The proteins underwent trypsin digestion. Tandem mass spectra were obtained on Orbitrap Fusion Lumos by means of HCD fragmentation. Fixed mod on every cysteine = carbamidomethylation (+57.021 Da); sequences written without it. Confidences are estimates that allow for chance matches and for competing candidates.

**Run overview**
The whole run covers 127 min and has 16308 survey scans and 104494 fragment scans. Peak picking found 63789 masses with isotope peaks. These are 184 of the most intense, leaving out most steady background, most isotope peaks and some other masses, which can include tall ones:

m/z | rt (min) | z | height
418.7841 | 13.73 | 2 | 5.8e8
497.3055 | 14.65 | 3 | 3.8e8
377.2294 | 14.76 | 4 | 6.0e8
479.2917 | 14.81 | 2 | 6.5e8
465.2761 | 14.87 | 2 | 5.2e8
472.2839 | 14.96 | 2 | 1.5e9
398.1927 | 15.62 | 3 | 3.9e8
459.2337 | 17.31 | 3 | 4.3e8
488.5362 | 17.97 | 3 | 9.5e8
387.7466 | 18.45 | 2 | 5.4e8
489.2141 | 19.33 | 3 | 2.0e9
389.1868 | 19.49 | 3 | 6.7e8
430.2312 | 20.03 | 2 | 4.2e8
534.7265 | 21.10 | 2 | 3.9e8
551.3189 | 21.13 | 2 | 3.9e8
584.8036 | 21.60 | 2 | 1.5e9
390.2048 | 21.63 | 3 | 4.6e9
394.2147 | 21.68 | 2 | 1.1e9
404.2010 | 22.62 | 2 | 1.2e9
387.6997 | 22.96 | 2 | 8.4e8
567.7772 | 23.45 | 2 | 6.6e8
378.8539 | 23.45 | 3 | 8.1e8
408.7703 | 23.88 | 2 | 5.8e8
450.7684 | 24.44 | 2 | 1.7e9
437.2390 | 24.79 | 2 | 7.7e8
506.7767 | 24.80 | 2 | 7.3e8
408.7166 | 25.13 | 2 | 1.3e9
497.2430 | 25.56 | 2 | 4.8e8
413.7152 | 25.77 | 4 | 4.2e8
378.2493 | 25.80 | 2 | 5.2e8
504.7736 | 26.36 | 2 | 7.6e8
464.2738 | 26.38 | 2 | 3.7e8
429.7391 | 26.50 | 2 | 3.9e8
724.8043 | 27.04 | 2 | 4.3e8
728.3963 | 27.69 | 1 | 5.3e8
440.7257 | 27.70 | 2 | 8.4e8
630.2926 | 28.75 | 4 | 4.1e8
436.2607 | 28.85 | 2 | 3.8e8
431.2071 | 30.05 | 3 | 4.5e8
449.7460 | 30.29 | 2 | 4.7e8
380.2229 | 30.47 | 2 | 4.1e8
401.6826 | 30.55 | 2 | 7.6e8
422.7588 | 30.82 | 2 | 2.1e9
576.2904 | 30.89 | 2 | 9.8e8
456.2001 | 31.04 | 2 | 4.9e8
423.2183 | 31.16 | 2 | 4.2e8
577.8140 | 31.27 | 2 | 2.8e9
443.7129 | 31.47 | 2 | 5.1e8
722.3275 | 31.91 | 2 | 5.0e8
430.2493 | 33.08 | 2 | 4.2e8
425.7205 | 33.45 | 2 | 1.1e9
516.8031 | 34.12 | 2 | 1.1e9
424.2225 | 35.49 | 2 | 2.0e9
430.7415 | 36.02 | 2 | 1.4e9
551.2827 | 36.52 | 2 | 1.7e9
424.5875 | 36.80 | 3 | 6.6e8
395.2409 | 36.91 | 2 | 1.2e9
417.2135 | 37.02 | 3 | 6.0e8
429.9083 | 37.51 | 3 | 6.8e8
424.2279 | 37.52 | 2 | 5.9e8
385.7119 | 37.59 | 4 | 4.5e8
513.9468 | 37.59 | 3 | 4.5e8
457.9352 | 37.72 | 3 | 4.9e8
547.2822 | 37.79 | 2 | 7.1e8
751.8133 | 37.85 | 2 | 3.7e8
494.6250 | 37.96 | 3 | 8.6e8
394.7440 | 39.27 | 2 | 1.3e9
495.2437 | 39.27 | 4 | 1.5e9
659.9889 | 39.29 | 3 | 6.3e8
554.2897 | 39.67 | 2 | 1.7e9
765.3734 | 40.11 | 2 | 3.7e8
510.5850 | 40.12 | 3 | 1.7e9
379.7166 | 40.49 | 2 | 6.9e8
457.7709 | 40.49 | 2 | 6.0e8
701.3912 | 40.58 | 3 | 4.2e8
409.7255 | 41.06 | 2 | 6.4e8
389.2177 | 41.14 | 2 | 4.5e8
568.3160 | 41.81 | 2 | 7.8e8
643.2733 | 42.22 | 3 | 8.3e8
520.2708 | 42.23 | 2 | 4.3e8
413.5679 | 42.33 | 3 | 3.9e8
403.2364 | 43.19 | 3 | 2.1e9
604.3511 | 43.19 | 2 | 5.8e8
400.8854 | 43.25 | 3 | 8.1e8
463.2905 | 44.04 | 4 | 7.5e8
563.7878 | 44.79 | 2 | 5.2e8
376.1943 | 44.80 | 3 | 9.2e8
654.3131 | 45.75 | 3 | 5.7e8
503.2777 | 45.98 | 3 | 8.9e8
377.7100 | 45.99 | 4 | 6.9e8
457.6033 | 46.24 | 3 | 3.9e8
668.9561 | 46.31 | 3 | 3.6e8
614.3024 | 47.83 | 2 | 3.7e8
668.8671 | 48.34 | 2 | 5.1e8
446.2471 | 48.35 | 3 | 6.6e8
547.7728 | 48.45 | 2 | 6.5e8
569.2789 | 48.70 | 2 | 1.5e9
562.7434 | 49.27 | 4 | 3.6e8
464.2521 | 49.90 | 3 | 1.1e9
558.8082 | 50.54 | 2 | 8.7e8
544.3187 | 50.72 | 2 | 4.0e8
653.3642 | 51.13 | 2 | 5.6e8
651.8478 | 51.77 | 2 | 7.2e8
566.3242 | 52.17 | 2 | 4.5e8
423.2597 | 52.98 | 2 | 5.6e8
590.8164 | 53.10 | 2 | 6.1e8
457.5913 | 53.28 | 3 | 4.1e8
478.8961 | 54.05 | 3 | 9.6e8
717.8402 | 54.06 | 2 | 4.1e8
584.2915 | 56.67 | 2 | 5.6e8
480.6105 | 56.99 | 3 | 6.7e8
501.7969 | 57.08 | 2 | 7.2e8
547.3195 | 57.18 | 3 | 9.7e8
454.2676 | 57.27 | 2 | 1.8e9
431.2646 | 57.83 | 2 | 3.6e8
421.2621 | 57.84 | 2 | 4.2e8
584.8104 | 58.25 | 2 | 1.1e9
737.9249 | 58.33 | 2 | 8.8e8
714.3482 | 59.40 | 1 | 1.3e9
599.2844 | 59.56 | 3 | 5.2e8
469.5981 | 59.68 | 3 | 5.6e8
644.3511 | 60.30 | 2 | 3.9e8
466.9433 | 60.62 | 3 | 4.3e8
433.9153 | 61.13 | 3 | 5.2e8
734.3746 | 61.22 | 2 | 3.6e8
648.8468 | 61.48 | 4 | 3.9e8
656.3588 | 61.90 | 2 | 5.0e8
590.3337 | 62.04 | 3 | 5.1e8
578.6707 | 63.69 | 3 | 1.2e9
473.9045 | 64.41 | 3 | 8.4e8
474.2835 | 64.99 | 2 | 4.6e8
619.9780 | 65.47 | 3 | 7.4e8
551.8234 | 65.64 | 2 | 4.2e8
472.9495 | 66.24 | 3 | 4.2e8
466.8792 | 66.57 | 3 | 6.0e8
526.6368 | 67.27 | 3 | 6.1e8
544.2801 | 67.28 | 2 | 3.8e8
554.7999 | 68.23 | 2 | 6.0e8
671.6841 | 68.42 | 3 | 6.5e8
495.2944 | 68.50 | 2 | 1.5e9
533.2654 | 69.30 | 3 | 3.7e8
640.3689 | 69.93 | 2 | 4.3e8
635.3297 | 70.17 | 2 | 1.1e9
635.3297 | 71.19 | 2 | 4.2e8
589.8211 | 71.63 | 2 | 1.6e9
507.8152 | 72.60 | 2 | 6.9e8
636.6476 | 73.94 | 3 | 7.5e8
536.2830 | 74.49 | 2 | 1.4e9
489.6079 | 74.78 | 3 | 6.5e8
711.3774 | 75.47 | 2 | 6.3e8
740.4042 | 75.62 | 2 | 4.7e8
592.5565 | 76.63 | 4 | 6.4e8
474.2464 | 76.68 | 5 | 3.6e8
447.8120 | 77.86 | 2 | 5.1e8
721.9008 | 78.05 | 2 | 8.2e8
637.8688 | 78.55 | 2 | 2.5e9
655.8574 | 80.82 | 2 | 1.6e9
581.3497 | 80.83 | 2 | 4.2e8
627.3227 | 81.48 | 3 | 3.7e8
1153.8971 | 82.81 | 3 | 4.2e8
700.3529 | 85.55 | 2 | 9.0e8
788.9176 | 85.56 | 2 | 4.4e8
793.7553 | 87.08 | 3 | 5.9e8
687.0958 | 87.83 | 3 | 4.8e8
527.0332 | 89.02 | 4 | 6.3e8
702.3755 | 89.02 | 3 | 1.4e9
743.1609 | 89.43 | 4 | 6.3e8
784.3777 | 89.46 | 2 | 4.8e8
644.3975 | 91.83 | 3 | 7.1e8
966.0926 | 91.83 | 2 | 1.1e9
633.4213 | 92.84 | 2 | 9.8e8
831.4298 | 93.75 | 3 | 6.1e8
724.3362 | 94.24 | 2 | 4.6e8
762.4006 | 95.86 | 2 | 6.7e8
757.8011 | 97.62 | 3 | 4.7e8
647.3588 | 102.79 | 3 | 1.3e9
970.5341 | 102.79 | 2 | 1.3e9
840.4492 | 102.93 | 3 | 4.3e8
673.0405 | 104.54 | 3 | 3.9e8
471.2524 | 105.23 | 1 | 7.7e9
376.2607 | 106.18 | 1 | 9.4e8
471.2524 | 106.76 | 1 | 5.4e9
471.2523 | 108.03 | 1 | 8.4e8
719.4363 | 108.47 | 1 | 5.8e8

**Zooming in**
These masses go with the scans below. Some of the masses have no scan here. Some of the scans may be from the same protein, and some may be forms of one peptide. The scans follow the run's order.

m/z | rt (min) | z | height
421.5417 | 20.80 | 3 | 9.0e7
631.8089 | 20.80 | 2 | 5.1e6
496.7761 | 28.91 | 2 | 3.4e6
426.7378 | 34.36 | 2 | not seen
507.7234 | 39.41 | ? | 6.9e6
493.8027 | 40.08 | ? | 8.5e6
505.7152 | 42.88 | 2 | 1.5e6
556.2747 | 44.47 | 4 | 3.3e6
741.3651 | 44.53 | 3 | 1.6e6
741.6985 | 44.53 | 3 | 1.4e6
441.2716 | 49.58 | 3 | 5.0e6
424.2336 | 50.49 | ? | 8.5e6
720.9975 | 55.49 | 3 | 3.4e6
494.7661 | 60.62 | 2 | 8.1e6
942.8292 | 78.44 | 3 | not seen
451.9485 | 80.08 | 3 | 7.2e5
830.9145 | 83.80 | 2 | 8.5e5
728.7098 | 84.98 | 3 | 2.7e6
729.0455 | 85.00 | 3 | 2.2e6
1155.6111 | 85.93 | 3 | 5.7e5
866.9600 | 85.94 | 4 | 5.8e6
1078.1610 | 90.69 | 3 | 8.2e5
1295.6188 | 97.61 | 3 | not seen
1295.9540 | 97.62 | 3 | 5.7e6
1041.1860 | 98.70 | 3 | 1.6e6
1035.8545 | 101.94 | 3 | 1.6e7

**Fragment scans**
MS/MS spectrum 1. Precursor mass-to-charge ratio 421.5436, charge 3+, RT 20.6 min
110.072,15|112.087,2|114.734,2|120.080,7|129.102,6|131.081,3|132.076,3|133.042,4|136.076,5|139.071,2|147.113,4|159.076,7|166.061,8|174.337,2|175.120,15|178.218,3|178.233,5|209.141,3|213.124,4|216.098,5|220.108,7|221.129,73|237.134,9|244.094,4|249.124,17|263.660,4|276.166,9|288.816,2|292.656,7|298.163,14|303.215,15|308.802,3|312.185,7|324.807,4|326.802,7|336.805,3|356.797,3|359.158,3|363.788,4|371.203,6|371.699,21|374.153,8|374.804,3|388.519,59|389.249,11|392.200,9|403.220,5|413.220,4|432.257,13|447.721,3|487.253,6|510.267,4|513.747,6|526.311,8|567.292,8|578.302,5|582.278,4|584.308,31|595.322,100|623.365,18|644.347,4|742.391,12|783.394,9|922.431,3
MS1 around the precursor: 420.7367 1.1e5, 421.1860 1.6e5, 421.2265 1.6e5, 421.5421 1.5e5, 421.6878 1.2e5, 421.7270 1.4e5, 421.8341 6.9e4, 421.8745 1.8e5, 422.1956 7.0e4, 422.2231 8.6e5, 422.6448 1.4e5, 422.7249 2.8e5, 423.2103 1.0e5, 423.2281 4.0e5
Assigned peaks:
175.120	y1 +R
276.166	y2 +T
389.249	y3 +I
526.311	y4 +H
263.660	y4^2+
623.365	y5 +P
312.185	y5^2+
783.394	y6 +C
392.200	y6^2+
513.747	y8^2+ +NE
582.278	y9^2+ +H
388.519	y9^3+
237.134	b2 +VH
447.721	y7-H2O^2+
209.141	a2
110.072	imm H
112.087	imm R-NH3
133.042	imm C(cam)
Peptide call: VHNECPHITR - 99%

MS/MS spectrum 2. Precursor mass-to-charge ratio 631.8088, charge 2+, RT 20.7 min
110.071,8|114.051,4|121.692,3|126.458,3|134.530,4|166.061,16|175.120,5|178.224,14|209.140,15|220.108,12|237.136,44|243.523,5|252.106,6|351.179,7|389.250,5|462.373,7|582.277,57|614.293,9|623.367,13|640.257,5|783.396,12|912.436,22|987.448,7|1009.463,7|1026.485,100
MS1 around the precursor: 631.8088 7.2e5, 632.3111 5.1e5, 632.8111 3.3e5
Same neutral mass as scan 1, at another charge and at about the same time. Recurring here: that scan's b2, y1, y3, y5, y6 and y9^2+.
Assigned peaks:
175.120	y1 +R
389.250	y3 +IT
623.367	y5 +PH
783.396	y6 +C
912.436	y7 +E
1026.485	y8 +N
582.277	y9^2+ +H
237.136	b2 +VH
351.179	b3 +N
640.257	b5 +EC
987.448	b8 +PHI
1009.463	y8-NH3
209.140	a2
110.071	imm H
Peptide call: VHNECPHITR - 99%

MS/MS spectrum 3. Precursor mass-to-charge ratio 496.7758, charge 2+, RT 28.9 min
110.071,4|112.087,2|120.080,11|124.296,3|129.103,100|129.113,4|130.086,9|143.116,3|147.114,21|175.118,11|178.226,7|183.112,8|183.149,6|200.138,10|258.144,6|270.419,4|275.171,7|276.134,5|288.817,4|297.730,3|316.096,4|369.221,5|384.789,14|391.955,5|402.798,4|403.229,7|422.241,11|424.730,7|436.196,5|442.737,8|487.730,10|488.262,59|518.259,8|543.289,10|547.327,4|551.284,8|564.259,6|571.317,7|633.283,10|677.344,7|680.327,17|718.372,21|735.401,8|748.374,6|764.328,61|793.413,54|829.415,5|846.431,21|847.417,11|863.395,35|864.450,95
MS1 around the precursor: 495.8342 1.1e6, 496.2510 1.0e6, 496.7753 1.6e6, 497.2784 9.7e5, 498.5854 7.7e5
Assigned peaks:
147.114	y1 +K
275.171	y2 +Q
422.241	y3 +F
551.284	y4 +E
680.327	y5 +E
793.413	y6 +L
864.450	y7 +A
200.138	b2 +KA
571.317	b5 +LEE
718.372	b6 +F
846.431	b7 +Q
129.103	y1-H2O
130.086	y1-NH3
258.144	y2-NH3
847.417	y7-NH3
183.112	b2-NH3
829.415	b7-NH3
488.262	precursor-NH3^2+
276.134	int FQ
120.080	imm F
Peptide call: KALEEFQK - 99%

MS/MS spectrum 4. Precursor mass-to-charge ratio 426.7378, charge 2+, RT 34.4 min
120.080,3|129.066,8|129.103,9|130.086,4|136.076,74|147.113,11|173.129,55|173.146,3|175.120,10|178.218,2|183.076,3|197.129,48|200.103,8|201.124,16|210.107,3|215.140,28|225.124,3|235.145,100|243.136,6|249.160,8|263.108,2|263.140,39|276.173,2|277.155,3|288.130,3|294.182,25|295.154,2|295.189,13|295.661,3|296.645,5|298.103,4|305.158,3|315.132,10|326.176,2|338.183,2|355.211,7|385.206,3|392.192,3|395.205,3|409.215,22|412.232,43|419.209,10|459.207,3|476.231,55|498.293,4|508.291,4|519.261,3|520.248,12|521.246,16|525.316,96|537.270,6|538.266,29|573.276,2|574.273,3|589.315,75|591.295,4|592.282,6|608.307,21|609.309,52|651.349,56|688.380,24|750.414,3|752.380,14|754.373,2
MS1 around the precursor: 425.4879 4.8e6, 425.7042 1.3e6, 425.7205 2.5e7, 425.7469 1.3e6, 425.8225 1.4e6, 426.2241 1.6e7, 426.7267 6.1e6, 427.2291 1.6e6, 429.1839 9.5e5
Assigned peaks:
175.120	y1 +R
409.215	y3 +YA
538.266	y4 +E
651.349	y5 +I
326.176	y5^2+
750.414	y6 +V
201.124	b2 +TV
392.192	y3-NH3
520.248	y4-H2O
521.246	y4-NH3
173.129	a2
136.076	imm Y
Peptide call: TVIEYAR via the M+1 peak - 95%

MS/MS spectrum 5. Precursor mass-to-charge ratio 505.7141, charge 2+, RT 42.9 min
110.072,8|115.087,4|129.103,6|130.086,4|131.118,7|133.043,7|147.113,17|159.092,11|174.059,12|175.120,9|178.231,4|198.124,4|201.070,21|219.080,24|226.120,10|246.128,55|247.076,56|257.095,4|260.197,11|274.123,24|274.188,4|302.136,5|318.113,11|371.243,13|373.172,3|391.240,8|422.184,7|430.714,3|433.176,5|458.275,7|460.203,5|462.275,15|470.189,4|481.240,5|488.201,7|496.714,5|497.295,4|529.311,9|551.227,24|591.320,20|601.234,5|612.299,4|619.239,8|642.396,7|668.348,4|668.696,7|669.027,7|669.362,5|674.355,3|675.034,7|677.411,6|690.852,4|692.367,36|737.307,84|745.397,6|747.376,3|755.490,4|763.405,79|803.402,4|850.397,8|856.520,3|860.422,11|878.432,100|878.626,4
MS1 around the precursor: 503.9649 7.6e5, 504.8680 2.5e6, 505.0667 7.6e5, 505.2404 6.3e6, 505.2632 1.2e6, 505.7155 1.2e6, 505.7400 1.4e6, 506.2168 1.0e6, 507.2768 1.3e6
Assigned peaks:
175.120	y1 +R
422.184	y3 +CS
551.227	y4 +E
737.307	y5 +W
850.397	y6 +L
274.123	b2 +CL
460.203	b3 +W
133.043	a1
246.128	a2
496.714	precursor-H2O^2+
159.092	imm W
Peptide call: CLWECSR - 99%
Likely interfering peptide: MDATEAMIK, charge 2, m/z 505.24; its peaks: y1 147.113, b2 247.076, y2 260.197, b3 318.113, y3 391.240, y4 462.275, y5 591.320, b6 619.239, y6 692.367, y7 763.405, y8 878.432

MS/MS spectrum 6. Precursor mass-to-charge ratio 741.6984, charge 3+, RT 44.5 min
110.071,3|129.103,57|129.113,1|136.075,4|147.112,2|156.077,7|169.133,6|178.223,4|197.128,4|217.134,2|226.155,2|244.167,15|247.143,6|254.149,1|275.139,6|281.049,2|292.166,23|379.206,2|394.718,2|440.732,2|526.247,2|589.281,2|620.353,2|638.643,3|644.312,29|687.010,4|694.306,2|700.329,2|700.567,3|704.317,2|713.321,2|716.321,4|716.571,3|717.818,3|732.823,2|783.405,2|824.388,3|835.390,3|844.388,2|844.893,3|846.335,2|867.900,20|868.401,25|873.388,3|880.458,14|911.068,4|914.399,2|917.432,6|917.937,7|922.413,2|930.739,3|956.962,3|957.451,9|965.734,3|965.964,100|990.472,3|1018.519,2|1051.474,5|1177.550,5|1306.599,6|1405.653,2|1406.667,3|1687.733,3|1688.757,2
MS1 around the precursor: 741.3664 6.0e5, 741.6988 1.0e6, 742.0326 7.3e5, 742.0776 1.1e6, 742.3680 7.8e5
Assigned peaks:
147.112	y1 +K
244.167	y2 +P
783.405	y6
880.458	y7 +P
440.732	y7^2+
1177.550	y9 +CH
589.281	y9^2+
1306.599	y10 +E
1405.653	y11 +V
824.388	y13^2+ +NQ
867.900	y14^2+ +S
917.432	y15^2+ +V
965.964	y16^2+ +P
644.312	y16^3+
687.010	y17^3+ +K
292.166	b2 +YK
129.103	y1-H2O
226.155	y2-H2O
956.962	y16-H2O^2+
957.451	y16-NH3^2+
275.139	b2-NH3
169.133	int PV-CO
197.128	int PV
110.071	imm H
136.075	imm Y
868.401	y14^2+ 13C
917.937	y15^2+ 13C
1406.667	y11 13C
Peptide call: YKPVSNQVECHPYFTQPK via the M+1 peak - 99%

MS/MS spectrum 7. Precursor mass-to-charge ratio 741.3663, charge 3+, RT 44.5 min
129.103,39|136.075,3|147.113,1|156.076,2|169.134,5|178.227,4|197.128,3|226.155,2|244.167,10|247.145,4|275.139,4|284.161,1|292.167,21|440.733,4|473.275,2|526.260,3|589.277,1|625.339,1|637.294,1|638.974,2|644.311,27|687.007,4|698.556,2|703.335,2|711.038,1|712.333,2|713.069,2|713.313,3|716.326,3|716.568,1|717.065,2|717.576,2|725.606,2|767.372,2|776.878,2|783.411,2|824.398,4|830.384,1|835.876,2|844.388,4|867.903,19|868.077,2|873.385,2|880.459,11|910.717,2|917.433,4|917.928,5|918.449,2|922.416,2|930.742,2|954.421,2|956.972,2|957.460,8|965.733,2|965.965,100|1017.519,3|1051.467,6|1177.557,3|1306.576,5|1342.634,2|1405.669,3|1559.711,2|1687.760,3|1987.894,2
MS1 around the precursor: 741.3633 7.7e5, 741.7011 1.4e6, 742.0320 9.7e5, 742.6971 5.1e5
Assigned peaks:
147.113	y1 +K
244.167	y2 +P
473.275	y4 +TQ
783.411	y6 +YF
880.459	y7 +P
440.733	y7^2+
1017.519	y8 +H
1177.557	y9 +C
589.277	y9^2+
1306.576	y10 +E
1405.669	y11 +V
703.335	y11^2+
767.372	y12^2+ +Q
824.398	y13^2+ +N
867.903	y14^2+ +S
917.433	y15^2+ +V
965.965	y16^2+ +P
644.311	y16^3+
687.007	y17^3+ +K
292.167	b2 +YK
1342.634	b11
129.103	y1-H2O
226.155	y2-H2O
956.972	y16-H2O^2+
957.460	y16-NH3^2+
275.139	b2-NH3
169.134	int PV-CO
197.128	int PV
284.161	int PVS
136.075	imm Y
917.928	y15^2+ 13C
Peptide call: YKPVSNQVECHPYFTQPK - 99%

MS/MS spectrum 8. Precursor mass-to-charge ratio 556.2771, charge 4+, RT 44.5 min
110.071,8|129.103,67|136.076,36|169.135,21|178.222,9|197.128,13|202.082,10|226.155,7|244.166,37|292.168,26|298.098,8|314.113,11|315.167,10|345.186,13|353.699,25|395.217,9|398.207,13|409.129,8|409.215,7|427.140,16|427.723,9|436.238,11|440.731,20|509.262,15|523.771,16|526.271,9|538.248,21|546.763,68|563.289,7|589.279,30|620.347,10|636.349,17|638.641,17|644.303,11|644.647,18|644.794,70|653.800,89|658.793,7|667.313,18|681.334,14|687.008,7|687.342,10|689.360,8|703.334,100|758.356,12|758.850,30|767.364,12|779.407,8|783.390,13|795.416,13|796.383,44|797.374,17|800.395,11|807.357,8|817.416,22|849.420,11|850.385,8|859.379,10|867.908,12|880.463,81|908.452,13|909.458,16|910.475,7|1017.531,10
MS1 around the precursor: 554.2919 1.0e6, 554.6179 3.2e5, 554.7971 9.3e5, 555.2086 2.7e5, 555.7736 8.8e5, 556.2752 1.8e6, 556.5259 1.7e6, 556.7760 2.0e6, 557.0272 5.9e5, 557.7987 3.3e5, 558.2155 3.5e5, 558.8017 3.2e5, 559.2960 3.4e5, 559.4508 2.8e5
The same neutral mass as scan 7, in a different charge state and at about the same time. Shared peaks include scan 7's y7^2+, y8, y9^2+, y11^2+, y12^2+, y14^2+, y16^3+ and y17^3+.
Assigned peaks:
244.166	y2 +PK
620.347	y5 +FTQ
783.390	y6 +Y
880.463	y7 +P
440.731	y7^2+
1017.531	y8 +H
509.262	y8^2+
589.279	y9^2+ +C
653.800	y10^2+ +E
703.334	y11^2+ +V
767.364	y12^2+ +Q
867.908	y14^2+ +SN
644.303	y16^3+ +PV
687.008	y17^3+ +K
292.168	b2 +YK
689.360	b6
345.186	b6^2+
817.416	b7 +Q
409.215	b7^2+
129.103	y1-H2O
226.155	y2-H2O
644.794	y10-H2O^2+
758.356	y12-H2O^2+
758.850	y12-NH3^2+
859.379	y14-NH3^2+
800.395	b7-NH3
169.135	int PV-CO
197.128	int PV
202.082	int SN
298.098	int CH
398.207	int PVSN
409.129	int ECH-H2O
427.140	int ECH
110.071	imm H
136.076	imm Y
687.342	y17^3+ 13C
Peptide call: YKPVSNQVECHPYFTQPK - 99%

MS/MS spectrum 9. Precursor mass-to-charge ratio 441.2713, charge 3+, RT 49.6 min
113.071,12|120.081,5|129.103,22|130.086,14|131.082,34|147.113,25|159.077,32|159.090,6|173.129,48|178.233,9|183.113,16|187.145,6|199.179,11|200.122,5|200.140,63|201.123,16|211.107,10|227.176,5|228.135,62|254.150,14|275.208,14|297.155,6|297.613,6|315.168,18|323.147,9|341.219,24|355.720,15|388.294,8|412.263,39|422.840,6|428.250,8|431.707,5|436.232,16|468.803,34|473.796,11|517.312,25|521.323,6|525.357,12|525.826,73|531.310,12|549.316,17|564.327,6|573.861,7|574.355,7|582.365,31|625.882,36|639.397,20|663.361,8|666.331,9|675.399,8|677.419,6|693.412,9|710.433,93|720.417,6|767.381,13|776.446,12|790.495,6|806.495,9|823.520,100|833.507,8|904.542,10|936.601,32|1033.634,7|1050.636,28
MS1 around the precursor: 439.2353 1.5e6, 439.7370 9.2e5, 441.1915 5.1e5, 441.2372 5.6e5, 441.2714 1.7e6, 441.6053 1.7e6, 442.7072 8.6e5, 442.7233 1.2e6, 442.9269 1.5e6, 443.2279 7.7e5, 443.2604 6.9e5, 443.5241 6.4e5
Assigned peaks:
147.113	y1 +K
275.208	y2 +K
388.294	y3 +L
525.357	y4 +H
639.397	y5 +N
710.433	y6 +A
355.720	y6^2+
823.520	y7 +L
412.263	y7^2+
936.601	y8 +L
468.803	y8^2+
1050.636	y9 +N
525.826	y9^2+
582.365	y10^2+ +I
625.882	y11^2+ +S
159.077	b2 +AS
129.103	y1-H2O
130.086	y1-NH3
693.412	y6-NH3
806.495	y7-NH3
517.312	y9-NH3^2+
573.861	y10-NH3^2+
254.150	b3-H2O
131.082	a2
173.129	int SI-CO
183.113	int SI-H2O
199.179	int LL-CO
200.140	int IN-CO
201.123	int SI
227.176	int LL
228.135	int IN
297.155	int SIN-H2O
315.168	int SIN
323.147	int ANH
341.219	int INL
428.250	int SINL
436.232	int LANH
Peptide call: ASINLLANHLKK - 99%

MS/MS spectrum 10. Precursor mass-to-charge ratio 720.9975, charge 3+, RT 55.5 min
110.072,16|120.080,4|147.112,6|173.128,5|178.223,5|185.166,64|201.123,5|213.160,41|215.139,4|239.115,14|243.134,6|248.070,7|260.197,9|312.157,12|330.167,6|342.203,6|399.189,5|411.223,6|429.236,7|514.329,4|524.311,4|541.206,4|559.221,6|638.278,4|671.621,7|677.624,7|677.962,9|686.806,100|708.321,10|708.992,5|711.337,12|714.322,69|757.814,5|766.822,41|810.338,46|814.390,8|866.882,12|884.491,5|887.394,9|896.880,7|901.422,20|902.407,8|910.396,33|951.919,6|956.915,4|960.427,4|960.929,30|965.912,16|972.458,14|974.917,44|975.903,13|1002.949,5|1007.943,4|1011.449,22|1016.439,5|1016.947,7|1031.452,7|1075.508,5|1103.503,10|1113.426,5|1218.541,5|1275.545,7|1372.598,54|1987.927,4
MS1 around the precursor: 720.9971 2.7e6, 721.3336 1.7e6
Assigned peaks:
147.112	y1 +K
260.197	y2 +L
814.390	y7
901.422	y8 +S
972.458	y9 +A
1103.503	y10 +M
1218.541	y11 +D
1275.545	y12 +G
638.278	y12^2+
1372.598	y13 +P
686.806	y13^2+
766.822	y14^2+ +C
810.338	y15^2+ +S
866.882	y16^2+ +L
910.396	y17^2+ +S
974.917	y18^2+ +E
1031.452	y19^2+ +L
213.160	b2 +VL
342.203	b3 +E
429.236	b4 +S
1007.943	b19^2+
399.189	y7-NH3^2+
757.814	y14-H2O^2+
965.912	y18-H2O^2+
411.223	b4-H2O
524.311	b5-H2O
185.166	a2
173.128	int SL-CO
201.123	int SL
215.139	int LE-CO
243.134	int LE
248.070	int SC
312.157	int LES-H2O
330.167	int LES
559.221	int PGDMAS
110.072	imm H
Peptide call: VLESLSCPGDMASGHCAELK - 99%

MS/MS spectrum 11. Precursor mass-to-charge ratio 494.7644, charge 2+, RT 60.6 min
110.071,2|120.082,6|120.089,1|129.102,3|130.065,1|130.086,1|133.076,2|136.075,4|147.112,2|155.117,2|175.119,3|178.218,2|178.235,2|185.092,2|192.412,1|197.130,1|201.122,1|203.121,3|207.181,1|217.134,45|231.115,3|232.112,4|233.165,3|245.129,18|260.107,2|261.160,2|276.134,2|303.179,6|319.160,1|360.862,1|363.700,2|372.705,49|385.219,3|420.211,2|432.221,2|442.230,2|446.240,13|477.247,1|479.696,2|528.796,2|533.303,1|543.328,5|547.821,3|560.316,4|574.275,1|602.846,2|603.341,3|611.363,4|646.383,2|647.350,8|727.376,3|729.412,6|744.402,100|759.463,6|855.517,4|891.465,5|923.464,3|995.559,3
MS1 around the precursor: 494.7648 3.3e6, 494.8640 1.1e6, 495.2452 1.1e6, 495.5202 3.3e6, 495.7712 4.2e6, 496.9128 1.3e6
Assigned peaks:
175.119	y1 +R
303.179	y2 +Q
432.221	y3 +E
560.316	y4 +K
647.350	y5 +S
744.402	y6 +P
372.705	y6^2+
891.465	y7 +F
446.240	y7^2+
245.129	b2 +PF
727.376	y6-NH3
363.700	y6-H2O^2+
217.134	a2
185.092	int PS
442.230	int PSKE
120.082	imm F
Peptide call: PFPSKEQR - 99%

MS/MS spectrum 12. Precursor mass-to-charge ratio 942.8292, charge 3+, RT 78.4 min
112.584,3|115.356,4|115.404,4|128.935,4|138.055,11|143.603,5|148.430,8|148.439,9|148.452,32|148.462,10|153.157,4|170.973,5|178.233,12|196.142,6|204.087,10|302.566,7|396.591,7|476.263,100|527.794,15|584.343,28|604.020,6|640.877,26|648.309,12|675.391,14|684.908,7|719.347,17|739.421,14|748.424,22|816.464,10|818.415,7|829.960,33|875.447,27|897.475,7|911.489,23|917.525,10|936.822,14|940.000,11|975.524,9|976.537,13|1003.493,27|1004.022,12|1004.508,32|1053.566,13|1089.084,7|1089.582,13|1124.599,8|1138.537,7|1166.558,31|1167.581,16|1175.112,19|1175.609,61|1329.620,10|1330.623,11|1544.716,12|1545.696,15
Assigned peaks:
476.263	y4
648.309	y6 +GD
719.347	y7 +A
818.415	y8 +V
875.447	y9 +G
1003.493	y11 +GA
1166.558	y12 +Y
1329.620	y13 +Y
1544.716	y15 +SQ
917.525	b9
527.794	b10^2+ +H
584.343	b11^2+ +L
640.877	b12^2+ +L
748.424	b14^2+ +SQ
829.960	b15^2+ +Y
911.489	b16^2+ +Y
940.000	b17^2+ +G
975.524	b18^2+ +A
1004.022	b19^2+ +G
1053.566	b20^2+ +V
1089.084	b21^2+ +A
1175.112	b23^2+ +GD
675.391	b13-H2O^2+
739.421	b14-H2O^2+
1089.582	b21^2+ 13C
1175.609	b23^2+ 13C
1330.623	y13 13C
Peptide call: TPAPRPPLSHLLSQYYGAGVAGDPGFR via the M+2 peak - 99%

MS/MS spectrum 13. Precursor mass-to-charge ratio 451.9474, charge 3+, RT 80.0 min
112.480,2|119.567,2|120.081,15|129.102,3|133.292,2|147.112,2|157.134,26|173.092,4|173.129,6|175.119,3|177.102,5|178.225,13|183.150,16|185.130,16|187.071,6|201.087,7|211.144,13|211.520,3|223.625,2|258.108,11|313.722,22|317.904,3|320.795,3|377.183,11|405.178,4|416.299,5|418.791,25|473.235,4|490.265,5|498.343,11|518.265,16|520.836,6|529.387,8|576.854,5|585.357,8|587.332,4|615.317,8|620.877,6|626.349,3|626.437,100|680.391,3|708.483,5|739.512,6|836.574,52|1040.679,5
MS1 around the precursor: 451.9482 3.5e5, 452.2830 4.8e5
Assigned peaks:
147.112	y1 +K
416.299	y3 +LR
529.387	y4 +L
626.437	y5 +P
313.722	y5^2+
836.574	y7 +PL
418.791	y7^2+
520.836	y9^2+ +GF
585.357	y10^2+ +E
620.877	y11^2+ +A
185.130	b2 +LA
518.265	b5 +EGF
615.317	b6 +P
129.102	y1-H2O
157.134	a2
490.265	a5
173.092	int AE-CO
183.150	int PL-CO
187.071	int EG
201.087	int AE
211.144	int PL
258.108	int AEG
405.178	int AEGF
120.081	imm F
Peptide call: LAEGFPLPLLRK - 99%

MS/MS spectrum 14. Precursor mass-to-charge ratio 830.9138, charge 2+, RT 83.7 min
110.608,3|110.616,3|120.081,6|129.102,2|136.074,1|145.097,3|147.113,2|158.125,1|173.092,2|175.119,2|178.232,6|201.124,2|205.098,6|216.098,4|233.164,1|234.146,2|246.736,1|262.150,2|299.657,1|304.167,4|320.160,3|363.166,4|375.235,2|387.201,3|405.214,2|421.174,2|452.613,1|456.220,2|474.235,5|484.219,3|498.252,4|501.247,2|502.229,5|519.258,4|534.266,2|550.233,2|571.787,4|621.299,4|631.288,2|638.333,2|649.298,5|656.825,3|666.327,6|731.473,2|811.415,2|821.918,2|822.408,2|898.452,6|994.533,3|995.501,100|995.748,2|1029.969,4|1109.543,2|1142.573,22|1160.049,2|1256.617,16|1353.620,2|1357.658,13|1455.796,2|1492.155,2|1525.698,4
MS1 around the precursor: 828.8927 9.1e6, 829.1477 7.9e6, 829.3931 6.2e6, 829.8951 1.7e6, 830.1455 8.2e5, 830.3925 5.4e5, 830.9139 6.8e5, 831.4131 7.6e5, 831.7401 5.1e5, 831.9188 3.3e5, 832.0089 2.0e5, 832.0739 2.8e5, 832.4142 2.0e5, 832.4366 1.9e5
Assigned peaks:
175.119	y1 +R
262.150	y2 +S
375.235	y3 +L
811.415	y6 +CYL
898.452	y7 +S
995.501	y8 +P
498.252	y8^2+
1142.573	y9 +F
571.787	y9^2+
1256.617	y10 +N
1357.658	y11 +T
205.098	b2 +FG
304.167	b3 +V
405.214	b4 +T
519.258	b5 +N
666.327	b6 +F
387.201	b4-H2O
501.247	b5-H2O
502.229	b5-NH3
649.298	b6-NH3
638.333	a6
821.918	precursor-H2O^2+
822.408	precursor-NH3^2+
201.124	int VT
216.098	int TN
363.166	int TNF
120.081	imm F
136.074	imm Y
Peptide call: FGVTNFPSCYLLSR - 99%

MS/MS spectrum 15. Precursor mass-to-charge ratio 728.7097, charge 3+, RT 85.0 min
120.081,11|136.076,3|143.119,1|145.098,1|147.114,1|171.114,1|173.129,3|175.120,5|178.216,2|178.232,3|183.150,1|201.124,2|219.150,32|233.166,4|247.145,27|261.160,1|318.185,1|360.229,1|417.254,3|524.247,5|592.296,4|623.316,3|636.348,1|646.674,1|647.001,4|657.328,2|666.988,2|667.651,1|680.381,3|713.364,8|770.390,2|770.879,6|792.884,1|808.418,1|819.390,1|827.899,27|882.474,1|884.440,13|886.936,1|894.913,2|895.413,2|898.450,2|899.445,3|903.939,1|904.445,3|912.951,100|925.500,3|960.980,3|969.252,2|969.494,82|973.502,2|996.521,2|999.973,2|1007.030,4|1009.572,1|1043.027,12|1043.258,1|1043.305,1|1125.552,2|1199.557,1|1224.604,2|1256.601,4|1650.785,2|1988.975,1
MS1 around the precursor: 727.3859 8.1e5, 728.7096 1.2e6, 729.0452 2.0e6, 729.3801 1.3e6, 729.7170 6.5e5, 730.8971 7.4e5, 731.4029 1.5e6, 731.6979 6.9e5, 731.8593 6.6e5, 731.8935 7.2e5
Assigned peaks:
175.120	y1 +R
524.247	y4 +YAD
623.316	y5 +V
770.390	y6 +F
898.450	y8 +GA
592.296	y10^2+ +RE
713.364	y12^2+ +LE
770.879	y13^2+ +D
827.899	y14^2+ +N
884.440	y15^2+ +I
912.951	y16^2+ +G
969.494	y17^2+ +I
1043.027	y18^2+ +F
247.145	b2 +VF
360.229	b3 +I
417.254	b4 +G
819.390	y14-NH3^2+
903.939	y16-H2O^2+
904.445	y16-NH3^2+
960.980	y17-NH3^2+
219.150	a2
143.119	int IG-CO
171.114	int IG
233.166	int FI-CO
261.160	int FI
318.185	int FIG
120.081	imm F
136.076	imm Y
Peptide call: VFIGINDLEREGAFVYADR - 99%

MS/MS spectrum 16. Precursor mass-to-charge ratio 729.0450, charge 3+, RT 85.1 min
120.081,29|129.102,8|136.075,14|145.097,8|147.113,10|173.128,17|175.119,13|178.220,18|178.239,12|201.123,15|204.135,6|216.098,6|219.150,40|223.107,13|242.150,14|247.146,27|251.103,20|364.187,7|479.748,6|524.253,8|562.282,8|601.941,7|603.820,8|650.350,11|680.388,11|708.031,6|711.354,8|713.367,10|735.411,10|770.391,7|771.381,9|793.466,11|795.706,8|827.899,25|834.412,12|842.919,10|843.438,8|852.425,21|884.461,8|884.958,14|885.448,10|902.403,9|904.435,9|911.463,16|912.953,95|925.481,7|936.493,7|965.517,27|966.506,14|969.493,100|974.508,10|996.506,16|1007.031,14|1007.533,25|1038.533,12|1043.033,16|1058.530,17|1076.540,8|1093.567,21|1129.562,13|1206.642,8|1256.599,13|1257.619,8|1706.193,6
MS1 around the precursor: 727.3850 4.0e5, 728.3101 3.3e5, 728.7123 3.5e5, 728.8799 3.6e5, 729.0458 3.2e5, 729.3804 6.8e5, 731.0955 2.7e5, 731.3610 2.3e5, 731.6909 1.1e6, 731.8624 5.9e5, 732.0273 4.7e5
Assigned peaks:
175.119	y1 +R
524.253	y4 +YAD
770.391	y6 +FV
713.367	y12^2+
827.899	y14^2+ +ND
912.953	y16^2+ +GI
969.493	y17^2+ +I
1043.033	y18^2+ +F
247.146	b2 +VF
904.435	y16-NH3^2+
996.506	b18-H2O^2+
219.150	a2
120.081	imm F
136.075	imm Y
Peptide call: VFIGINDLEREGAFVYADR via the M+1 peak - 90%

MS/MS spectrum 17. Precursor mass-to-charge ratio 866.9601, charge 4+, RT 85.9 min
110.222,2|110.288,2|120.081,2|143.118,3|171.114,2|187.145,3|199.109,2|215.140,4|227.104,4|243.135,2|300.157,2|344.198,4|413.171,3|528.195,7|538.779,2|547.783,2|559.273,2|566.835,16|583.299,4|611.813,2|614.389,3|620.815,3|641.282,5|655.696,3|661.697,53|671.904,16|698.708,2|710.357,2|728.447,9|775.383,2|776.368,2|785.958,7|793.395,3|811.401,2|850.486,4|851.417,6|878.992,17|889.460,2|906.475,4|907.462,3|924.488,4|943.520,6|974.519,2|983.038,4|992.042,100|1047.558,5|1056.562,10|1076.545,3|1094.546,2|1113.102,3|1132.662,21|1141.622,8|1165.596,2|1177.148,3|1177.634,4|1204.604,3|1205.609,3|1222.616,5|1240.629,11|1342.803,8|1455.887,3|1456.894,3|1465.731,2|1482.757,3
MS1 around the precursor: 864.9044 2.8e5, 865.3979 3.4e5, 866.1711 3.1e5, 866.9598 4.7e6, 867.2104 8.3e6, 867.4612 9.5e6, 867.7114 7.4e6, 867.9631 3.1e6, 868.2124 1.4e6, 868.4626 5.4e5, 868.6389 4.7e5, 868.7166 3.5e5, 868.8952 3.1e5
Assigned peaks:
614.389	y6
1132.662	y11
566.835	y11^2+
1342.803	y13 +PI
671.904	y13^2+
1455.887	y14 +L
728.447	y14^2+
785.958	y15^2+ +D
850.486	y16^2+ +E
878.992	y17^2+ +G
943.520	y18^2+ +E
992.042	y19^2+ +P
661.697	y19^3+
1056.562	y20^2+ +E
1113.102	y21^2+ +L
1141.622	y22^2+ +G
215.140	b2 +LT
710.357	b6
811.401	b7 +T
924.488	b8 +L
1240.629	b12
1482.757	b14 +LE
983.038	y19-H2O^2+
1047.558	y20-H2O^2+
344.198	b3-H2O
793.395	b7-H2O
906.475	b8-H2O
907.462	b8-NH3
1165.596	b11-H2O
1222.616	b12-H2O
1465.731	b14-NH3
187.145	a2
143.118	int GL-CO
171.114	int GL
199.109	int EP-CO
227.104	int EP
243.135	int LE
300.157	int GLE
413.171	int EPEG
528.195	int PEGED
641.282	int PEGEDL
120.081	imm F
1456.894	y14 13C
Peptide call: LTFFNSTLSTAGLEPEGEDLPIPGAHRPGVITK - 99%

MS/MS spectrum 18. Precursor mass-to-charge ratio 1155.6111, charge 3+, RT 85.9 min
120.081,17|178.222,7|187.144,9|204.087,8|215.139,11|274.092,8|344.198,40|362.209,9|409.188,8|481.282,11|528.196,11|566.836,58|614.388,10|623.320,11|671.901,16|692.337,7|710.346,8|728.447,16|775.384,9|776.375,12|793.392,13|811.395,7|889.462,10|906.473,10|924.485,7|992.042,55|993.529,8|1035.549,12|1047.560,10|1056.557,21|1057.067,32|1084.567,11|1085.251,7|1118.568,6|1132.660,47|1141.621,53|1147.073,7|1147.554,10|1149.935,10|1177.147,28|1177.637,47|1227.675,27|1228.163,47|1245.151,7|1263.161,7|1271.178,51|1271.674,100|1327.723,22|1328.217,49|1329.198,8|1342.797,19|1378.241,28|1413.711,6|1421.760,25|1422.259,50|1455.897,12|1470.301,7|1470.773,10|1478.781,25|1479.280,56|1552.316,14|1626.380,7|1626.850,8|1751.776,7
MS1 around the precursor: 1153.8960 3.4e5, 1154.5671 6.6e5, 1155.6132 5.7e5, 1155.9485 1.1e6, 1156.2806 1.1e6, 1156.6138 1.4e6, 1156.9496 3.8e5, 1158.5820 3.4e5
Same neutral mass as scan 17, at another charge and at about the same time. Shared peaks include scan 17's y11^2+, y13, y13^2+, y14, y14^2+, y19^2+, y20^2+ and y22^2+.
Assigned peaks:
614.388	y6
1132.660	y11
566.836	y11^2+
1342.797	y13 +PI
671.901	y13^2+
1455.897	y14 +L
728.447	y14^2+
992.042	y19^2+
1056.557	y20^2+ +E
1141.621	y22^2+ +GL
1177.147	y23^2+ +A
1227.675	y24^2+ +T
1271.178	y25^2+ +S
1327.723	y26^2+ +L
1378.241	y27^2+ +T
1421.760	y28^2+ +S
1478.781	y29^2+ +N
1552.316	y30^2+ +F
215.139	b2 +LT
362.209	b3 +F
623.320	b5 +FN
710.346	b6 +S
811.395	b7 +T
924.485	b8 +L
481.282	y9-NH3^2+
1047.560	y20-H2O^2+
344.198	b3-H2O
692.337	b6-H2O
793.392	b7-H2O
906.473	b8-H2O
187.144	a2
1149.935	precursor-NH3^3+
409.188	int FFN
528.196	int PEGED
120.081	imm F
1057.067	y20^2+ 13C
1271.674	y25^2+ 13C
1328.217	y26^2+ 13C
1422.259	y28^2+ 13C
1479.280	y29^2+ 13C
Peptide call: LTFFNSTLSTAGLEPEGEDLPIPGAHRPGVITK - 99%

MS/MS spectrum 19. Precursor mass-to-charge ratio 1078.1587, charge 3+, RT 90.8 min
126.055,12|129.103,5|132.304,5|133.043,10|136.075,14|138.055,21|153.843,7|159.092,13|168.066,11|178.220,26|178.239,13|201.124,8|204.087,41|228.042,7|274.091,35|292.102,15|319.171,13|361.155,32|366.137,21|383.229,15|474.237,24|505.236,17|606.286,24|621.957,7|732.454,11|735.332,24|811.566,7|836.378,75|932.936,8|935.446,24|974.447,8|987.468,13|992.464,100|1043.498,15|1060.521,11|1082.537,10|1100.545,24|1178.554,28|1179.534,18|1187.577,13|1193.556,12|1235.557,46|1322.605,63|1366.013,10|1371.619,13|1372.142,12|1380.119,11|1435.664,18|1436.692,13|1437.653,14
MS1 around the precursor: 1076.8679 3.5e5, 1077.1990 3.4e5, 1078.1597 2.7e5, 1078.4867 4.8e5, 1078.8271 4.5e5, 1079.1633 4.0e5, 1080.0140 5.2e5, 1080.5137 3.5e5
Assigned peaks:
319.171	y3 +GSR
505.236	y5 +GE
606.286	y6 +T
735.332	y7 +E
836.378	y8 +T
935.446	y9 +V
992.464	y10 +G
1178.554	y11 +W
1235.557	y12 +G
1322.605	y13 +S
1435.664	y14 +I
1380.119	y26^2+
201.124	b2 +TV
361.155	b3 +C
474.237	b4 +L
987.468	b9
1100.545	b10 +L
1187.577	b11 +S
974.447	y10-H2O
1371.619	y26-NH3^2+
1082.537	b10-H2O
133.043	imm C(cam)
136.075	imm Y
159.092	imm W
Peptide call: TVCLPDGPFLSGTECYISGWGVTETGEGSR - 99%

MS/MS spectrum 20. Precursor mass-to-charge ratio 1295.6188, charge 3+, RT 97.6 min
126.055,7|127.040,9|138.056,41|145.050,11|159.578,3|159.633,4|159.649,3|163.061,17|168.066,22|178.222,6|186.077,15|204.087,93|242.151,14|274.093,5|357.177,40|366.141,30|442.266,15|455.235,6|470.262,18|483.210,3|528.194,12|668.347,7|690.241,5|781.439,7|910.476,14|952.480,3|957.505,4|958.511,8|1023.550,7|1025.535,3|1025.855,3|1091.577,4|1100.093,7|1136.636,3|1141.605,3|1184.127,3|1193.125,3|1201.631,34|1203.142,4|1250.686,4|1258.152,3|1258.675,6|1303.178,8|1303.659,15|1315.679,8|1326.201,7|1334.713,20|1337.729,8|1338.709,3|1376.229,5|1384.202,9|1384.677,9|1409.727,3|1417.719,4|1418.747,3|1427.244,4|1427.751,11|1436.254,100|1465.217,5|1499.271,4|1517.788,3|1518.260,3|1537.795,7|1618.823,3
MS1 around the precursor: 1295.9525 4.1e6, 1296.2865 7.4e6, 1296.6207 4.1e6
Assigned peaks:
455.235	y4
668.347	y6 +NV
781.439	y7 +L
910.476	y8 +E
1023.550	y9 +I
1136.636	y10 +L
1250.686	y11 +N
1337.729	y12 +S
1100.093	y19^2+
242.151	b2 +LQ
357.177	b3 +D
470.262	b4 +I
957.505	b8
1418.747	b12
1091.577	y19-NH3^2+
442.266	a4
138.056	oxonium HexNAc fragment
168.066	oxonium HexNAc-2H2O
186.077	oxonium HexNAc-H2O
204.087	oxonium HexNAc
366.141	oxonium HexHexNAc
528.194	oxonium Hex2HexNAc
1025.535	Y2^3+
1334.713	Y0^2+
1436.254	Y1^2+
1537.795	Y2^2+
1618.823	Y3^2+
Peptide call: LQDIPYNIFN(HexNAc2Hex5)LSNLIELNVGHNK - 90%

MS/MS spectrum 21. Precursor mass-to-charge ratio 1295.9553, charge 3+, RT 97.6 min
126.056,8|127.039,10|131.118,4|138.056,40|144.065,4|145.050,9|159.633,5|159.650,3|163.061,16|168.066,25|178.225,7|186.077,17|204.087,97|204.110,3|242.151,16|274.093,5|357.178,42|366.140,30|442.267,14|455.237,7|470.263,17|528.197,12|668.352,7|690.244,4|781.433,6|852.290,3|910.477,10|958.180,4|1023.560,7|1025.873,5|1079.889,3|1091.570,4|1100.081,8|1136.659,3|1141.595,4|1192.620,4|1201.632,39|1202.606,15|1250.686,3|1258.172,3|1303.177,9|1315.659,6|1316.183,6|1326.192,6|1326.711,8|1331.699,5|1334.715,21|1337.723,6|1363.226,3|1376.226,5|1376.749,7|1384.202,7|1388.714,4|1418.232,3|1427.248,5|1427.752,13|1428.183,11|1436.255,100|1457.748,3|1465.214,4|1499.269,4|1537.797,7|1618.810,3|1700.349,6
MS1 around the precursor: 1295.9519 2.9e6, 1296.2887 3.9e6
Assigned peaks:
455.237	y4
668.352	y6 +NV
781.433	y7 +L
910.477	y8 +E
1023.560	y9 +I
1250.686	y11 +NL
1337.723	y12 +S
1100.081	y19^2+
242.151	b2 +LQ
357.178	b3 +D
470.263	b4 +I
1331.699	b11
1091.570	y19-NH3^2+
442.267	a4
138.056	oxonium HexNAc fragment
144.065	oxonium HexNAc fragment
168.066	oxonium HexNAc-2H2O
186.077	oxonium HexNAc-H2O
204.087	oxonium HexNAc
366.140	oxonium HexHexNAc
528.197	oxonium Hex2HexNAc
1334.715	Y0^2+
1436.255	Y1^2+
1537.797	Y2^2+
1618.810	Y3^2+
Peptide call: LQDIPYNIFNLSNLIELNVGHNK, glycosylated (about 1216 Da of glycan, composition uncertain), taking the precursor as the M+1 isotope peak - 90%

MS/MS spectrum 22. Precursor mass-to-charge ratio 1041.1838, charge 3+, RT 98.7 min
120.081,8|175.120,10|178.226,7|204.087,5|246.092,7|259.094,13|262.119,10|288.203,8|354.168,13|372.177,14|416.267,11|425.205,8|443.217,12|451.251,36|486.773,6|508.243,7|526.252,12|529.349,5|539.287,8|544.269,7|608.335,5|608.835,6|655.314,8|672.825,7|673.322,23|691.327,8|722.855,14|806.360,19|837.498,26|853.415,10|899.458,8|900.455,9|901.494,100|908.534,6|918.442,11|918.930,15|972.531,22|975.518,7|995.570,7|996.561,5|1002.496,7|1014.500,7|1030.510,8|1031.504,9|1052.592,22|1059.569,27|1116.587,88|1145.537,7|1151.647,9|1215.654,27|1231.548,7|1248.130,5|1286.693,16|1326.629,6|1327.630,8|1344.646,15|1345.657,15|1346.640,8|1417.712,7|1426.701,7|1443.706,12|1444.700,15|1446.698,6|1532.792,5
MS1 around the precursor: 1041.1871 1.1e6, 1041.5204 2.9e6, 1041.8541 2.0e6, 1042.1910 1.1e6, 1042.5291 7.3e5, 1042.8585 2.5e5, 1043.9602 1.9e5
Assigned peaks:
175.120	y1 +R
288.203	y2 +L
416.267	y3 +Q
529.349	y4 +L
901.494	y7 +PM(ox)Q
451.251	y7^2+
972.531	y8 +A
486.773	y8^2+
1059.569	y9 +S
1116.587	y10 +G
1215.654	y11 +V
608.335	y11^2+
1286.693	y12 +A
1417.712	y13 +M
259.094	b2 +EE
372.177	b3 +L
443.217	b4 +A
544.269	b5 +T
691.327	b6 +F
806.360	b7 +D
1002.496	b9 +PV
1231.548	b11 +DN
1344.646	b12 +I
1443.706	b13 +V
837.498	y7-CH4SO
908.534	y8-CH4SO
995.570	y9-CH4SO
1052.592	y10-CH4SO
354.168	b3-H2O
425.205	b4-H2O
526.252	b5-H2O
673.322	b6-H2O
1326.629	b12-H2O
1327.630	b12-NH3
1426.701	b13-NH3
246.092	int NM
262.119	int FN
539.287	int PVDNI
120.081	imm F
608.835	y11^2+ 13C
1345.657	b12 13C
1444.700	b13 13C
Peptide call: EELATFDPVDNIVFNMAVGSAPM(ox)QLQLR - 99%

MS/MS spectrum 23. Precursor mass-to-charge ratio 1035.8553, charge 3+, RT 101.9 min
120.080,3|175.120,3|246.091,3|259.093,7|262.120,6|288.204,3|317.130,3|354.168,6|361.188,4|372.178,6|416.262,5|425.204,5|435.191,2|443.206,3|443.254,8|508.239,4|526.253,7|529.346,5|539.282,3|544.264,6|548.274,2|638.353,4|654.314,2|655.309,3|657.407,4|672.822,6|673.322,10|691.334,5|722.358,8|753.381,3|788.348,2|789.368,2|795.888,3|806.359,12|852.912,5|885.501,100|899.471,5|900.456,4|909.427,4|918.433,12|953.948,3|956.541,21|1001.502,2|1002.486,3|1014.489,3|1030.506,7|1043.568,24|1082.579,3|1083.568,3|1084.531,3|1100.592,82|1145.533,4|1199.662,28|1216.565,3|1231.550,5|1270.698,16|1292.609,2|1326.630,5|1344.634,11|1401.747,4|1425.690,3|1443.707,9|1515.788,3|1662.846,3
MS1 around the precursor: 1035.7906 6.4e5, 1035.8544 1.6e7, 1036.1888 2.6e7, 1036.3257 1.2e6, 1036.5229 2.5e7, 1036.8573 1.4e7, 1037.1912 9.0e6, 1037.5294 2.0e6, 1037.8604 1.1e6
Against scan 22, the neutral mass is about 15.99 Da lighter. Recurring here: that scan's b9, b11, b12, b13, y1, y2, y3 and y4. Moved by the same mass, divided by the ion's charge: scan 22's y7 to 885.501, y7^2+ to 443.254, y8 to 956.541, y9 to 1043.568, y10 to 1100.592.
Assigned peaks:
175.120	y1 +R
288.204	y2 +L
416.262	y3 +Q
529.346	y4 +L
657.407	y5 +Q
885.501	y7 +PM
443.254	y7^2+
956.541	y8 +A
1043.568	y9 +S
1100.592	y10 +G
1199.662	y11 +V
1270.698	y12 +A
1401.747	y13 +M
1515.788	y14 +N
1662.846	y15 +F
259.093	b2 +EE
372.178	b3 +L
544.264	b5 +AT
691.334	b6 +F
806.359	b7 +D
1002.486	b9 +PV
1231.550	b11 +DN
1344.634	b12 +I
1443.707	b13 +V
1082.579	y10-H2O
1083.568	y10-NH3
354.168	b3-H2O
425.204	b4-H2O
526.253	b5-H2O
673.322	b6-H2O
788.348	b7-H2O
1326.630	b12-H2O
1425.690	b13-H2O
246.091	int NM
262.120	int FN
317.130	int NMA
361.188	int VFN
435.191	int ATFD
539.282	int PVDNI
638.353	int PVDNIV
120.080	imm F
Peptide call: EELATFDPVDNIVFNMAVGSAPMQLQLR - 99%

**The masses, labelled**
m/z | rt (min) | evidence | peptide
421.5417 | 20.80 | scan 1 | VHNECPHITR
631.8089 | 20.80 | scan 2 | VHNECPHITR
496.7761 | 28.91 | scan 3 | KALEEFQK
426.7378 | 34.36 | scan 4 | TVIEYAR via the M+1 peak
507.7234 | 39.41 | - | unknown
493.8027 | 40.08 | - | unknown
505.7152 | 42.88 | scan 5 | CLWECSR
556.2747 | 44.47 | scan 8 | YKPVSNQVECHPYFTQPK
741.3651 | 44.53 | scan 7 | YKPVSNQVECHPYFTQPK
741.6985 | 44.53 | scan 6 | YKPVSNQVECHPYFTQPK via the M+1 peak
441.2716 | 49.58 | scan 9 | ASINLLANHLKK
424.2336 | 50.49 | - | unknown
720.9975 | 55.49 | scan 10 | VLESLSCPGDMASGHCAELK
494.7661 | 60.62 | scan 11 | PFPSKEQR
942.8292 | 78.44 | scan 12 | TPAPRPPLSHLLSQYYGAGVAGDPGFR via the M+2 peak
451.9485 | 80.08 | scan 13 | LAEGFPLPLLRK
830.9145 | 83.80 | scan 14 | FGVTNFPSCYLLSR
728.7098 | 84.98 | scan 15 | VFIGINDLEREGAFVYADR
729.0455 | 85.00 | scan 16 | VFIGINDLEREGAFVYADR via the M+1 peak
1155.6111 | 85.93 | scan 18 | LTFFNSTLSTAGLEPEGEDLPIPGAHRPGVITK
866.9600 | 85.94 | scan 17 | LTFFNSTLSTAGLEPEGEDLPIPGAHRPGVITK
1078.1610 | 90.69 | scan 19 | TVCLPDGPFLSGTECYISGWGVTETGEGSR
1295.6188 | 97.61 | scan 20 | LQDIPYNIFN(HexNAc2Hex5)LSNLIELNVGHNK
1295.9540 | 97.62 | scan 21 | LQDIPYNIFNLSNLIELNVGHNK with an N-glycan of about 1216 Da, composition not settled, taking the precursor as the M+1 isotope peak
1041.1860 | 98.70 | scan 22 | EELATFDPVDNIVFNMAVGSAPM(ox)QLQLR
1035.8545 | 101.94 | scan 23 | EELATFDPVDNIVFNMAVGSAPMQLQLR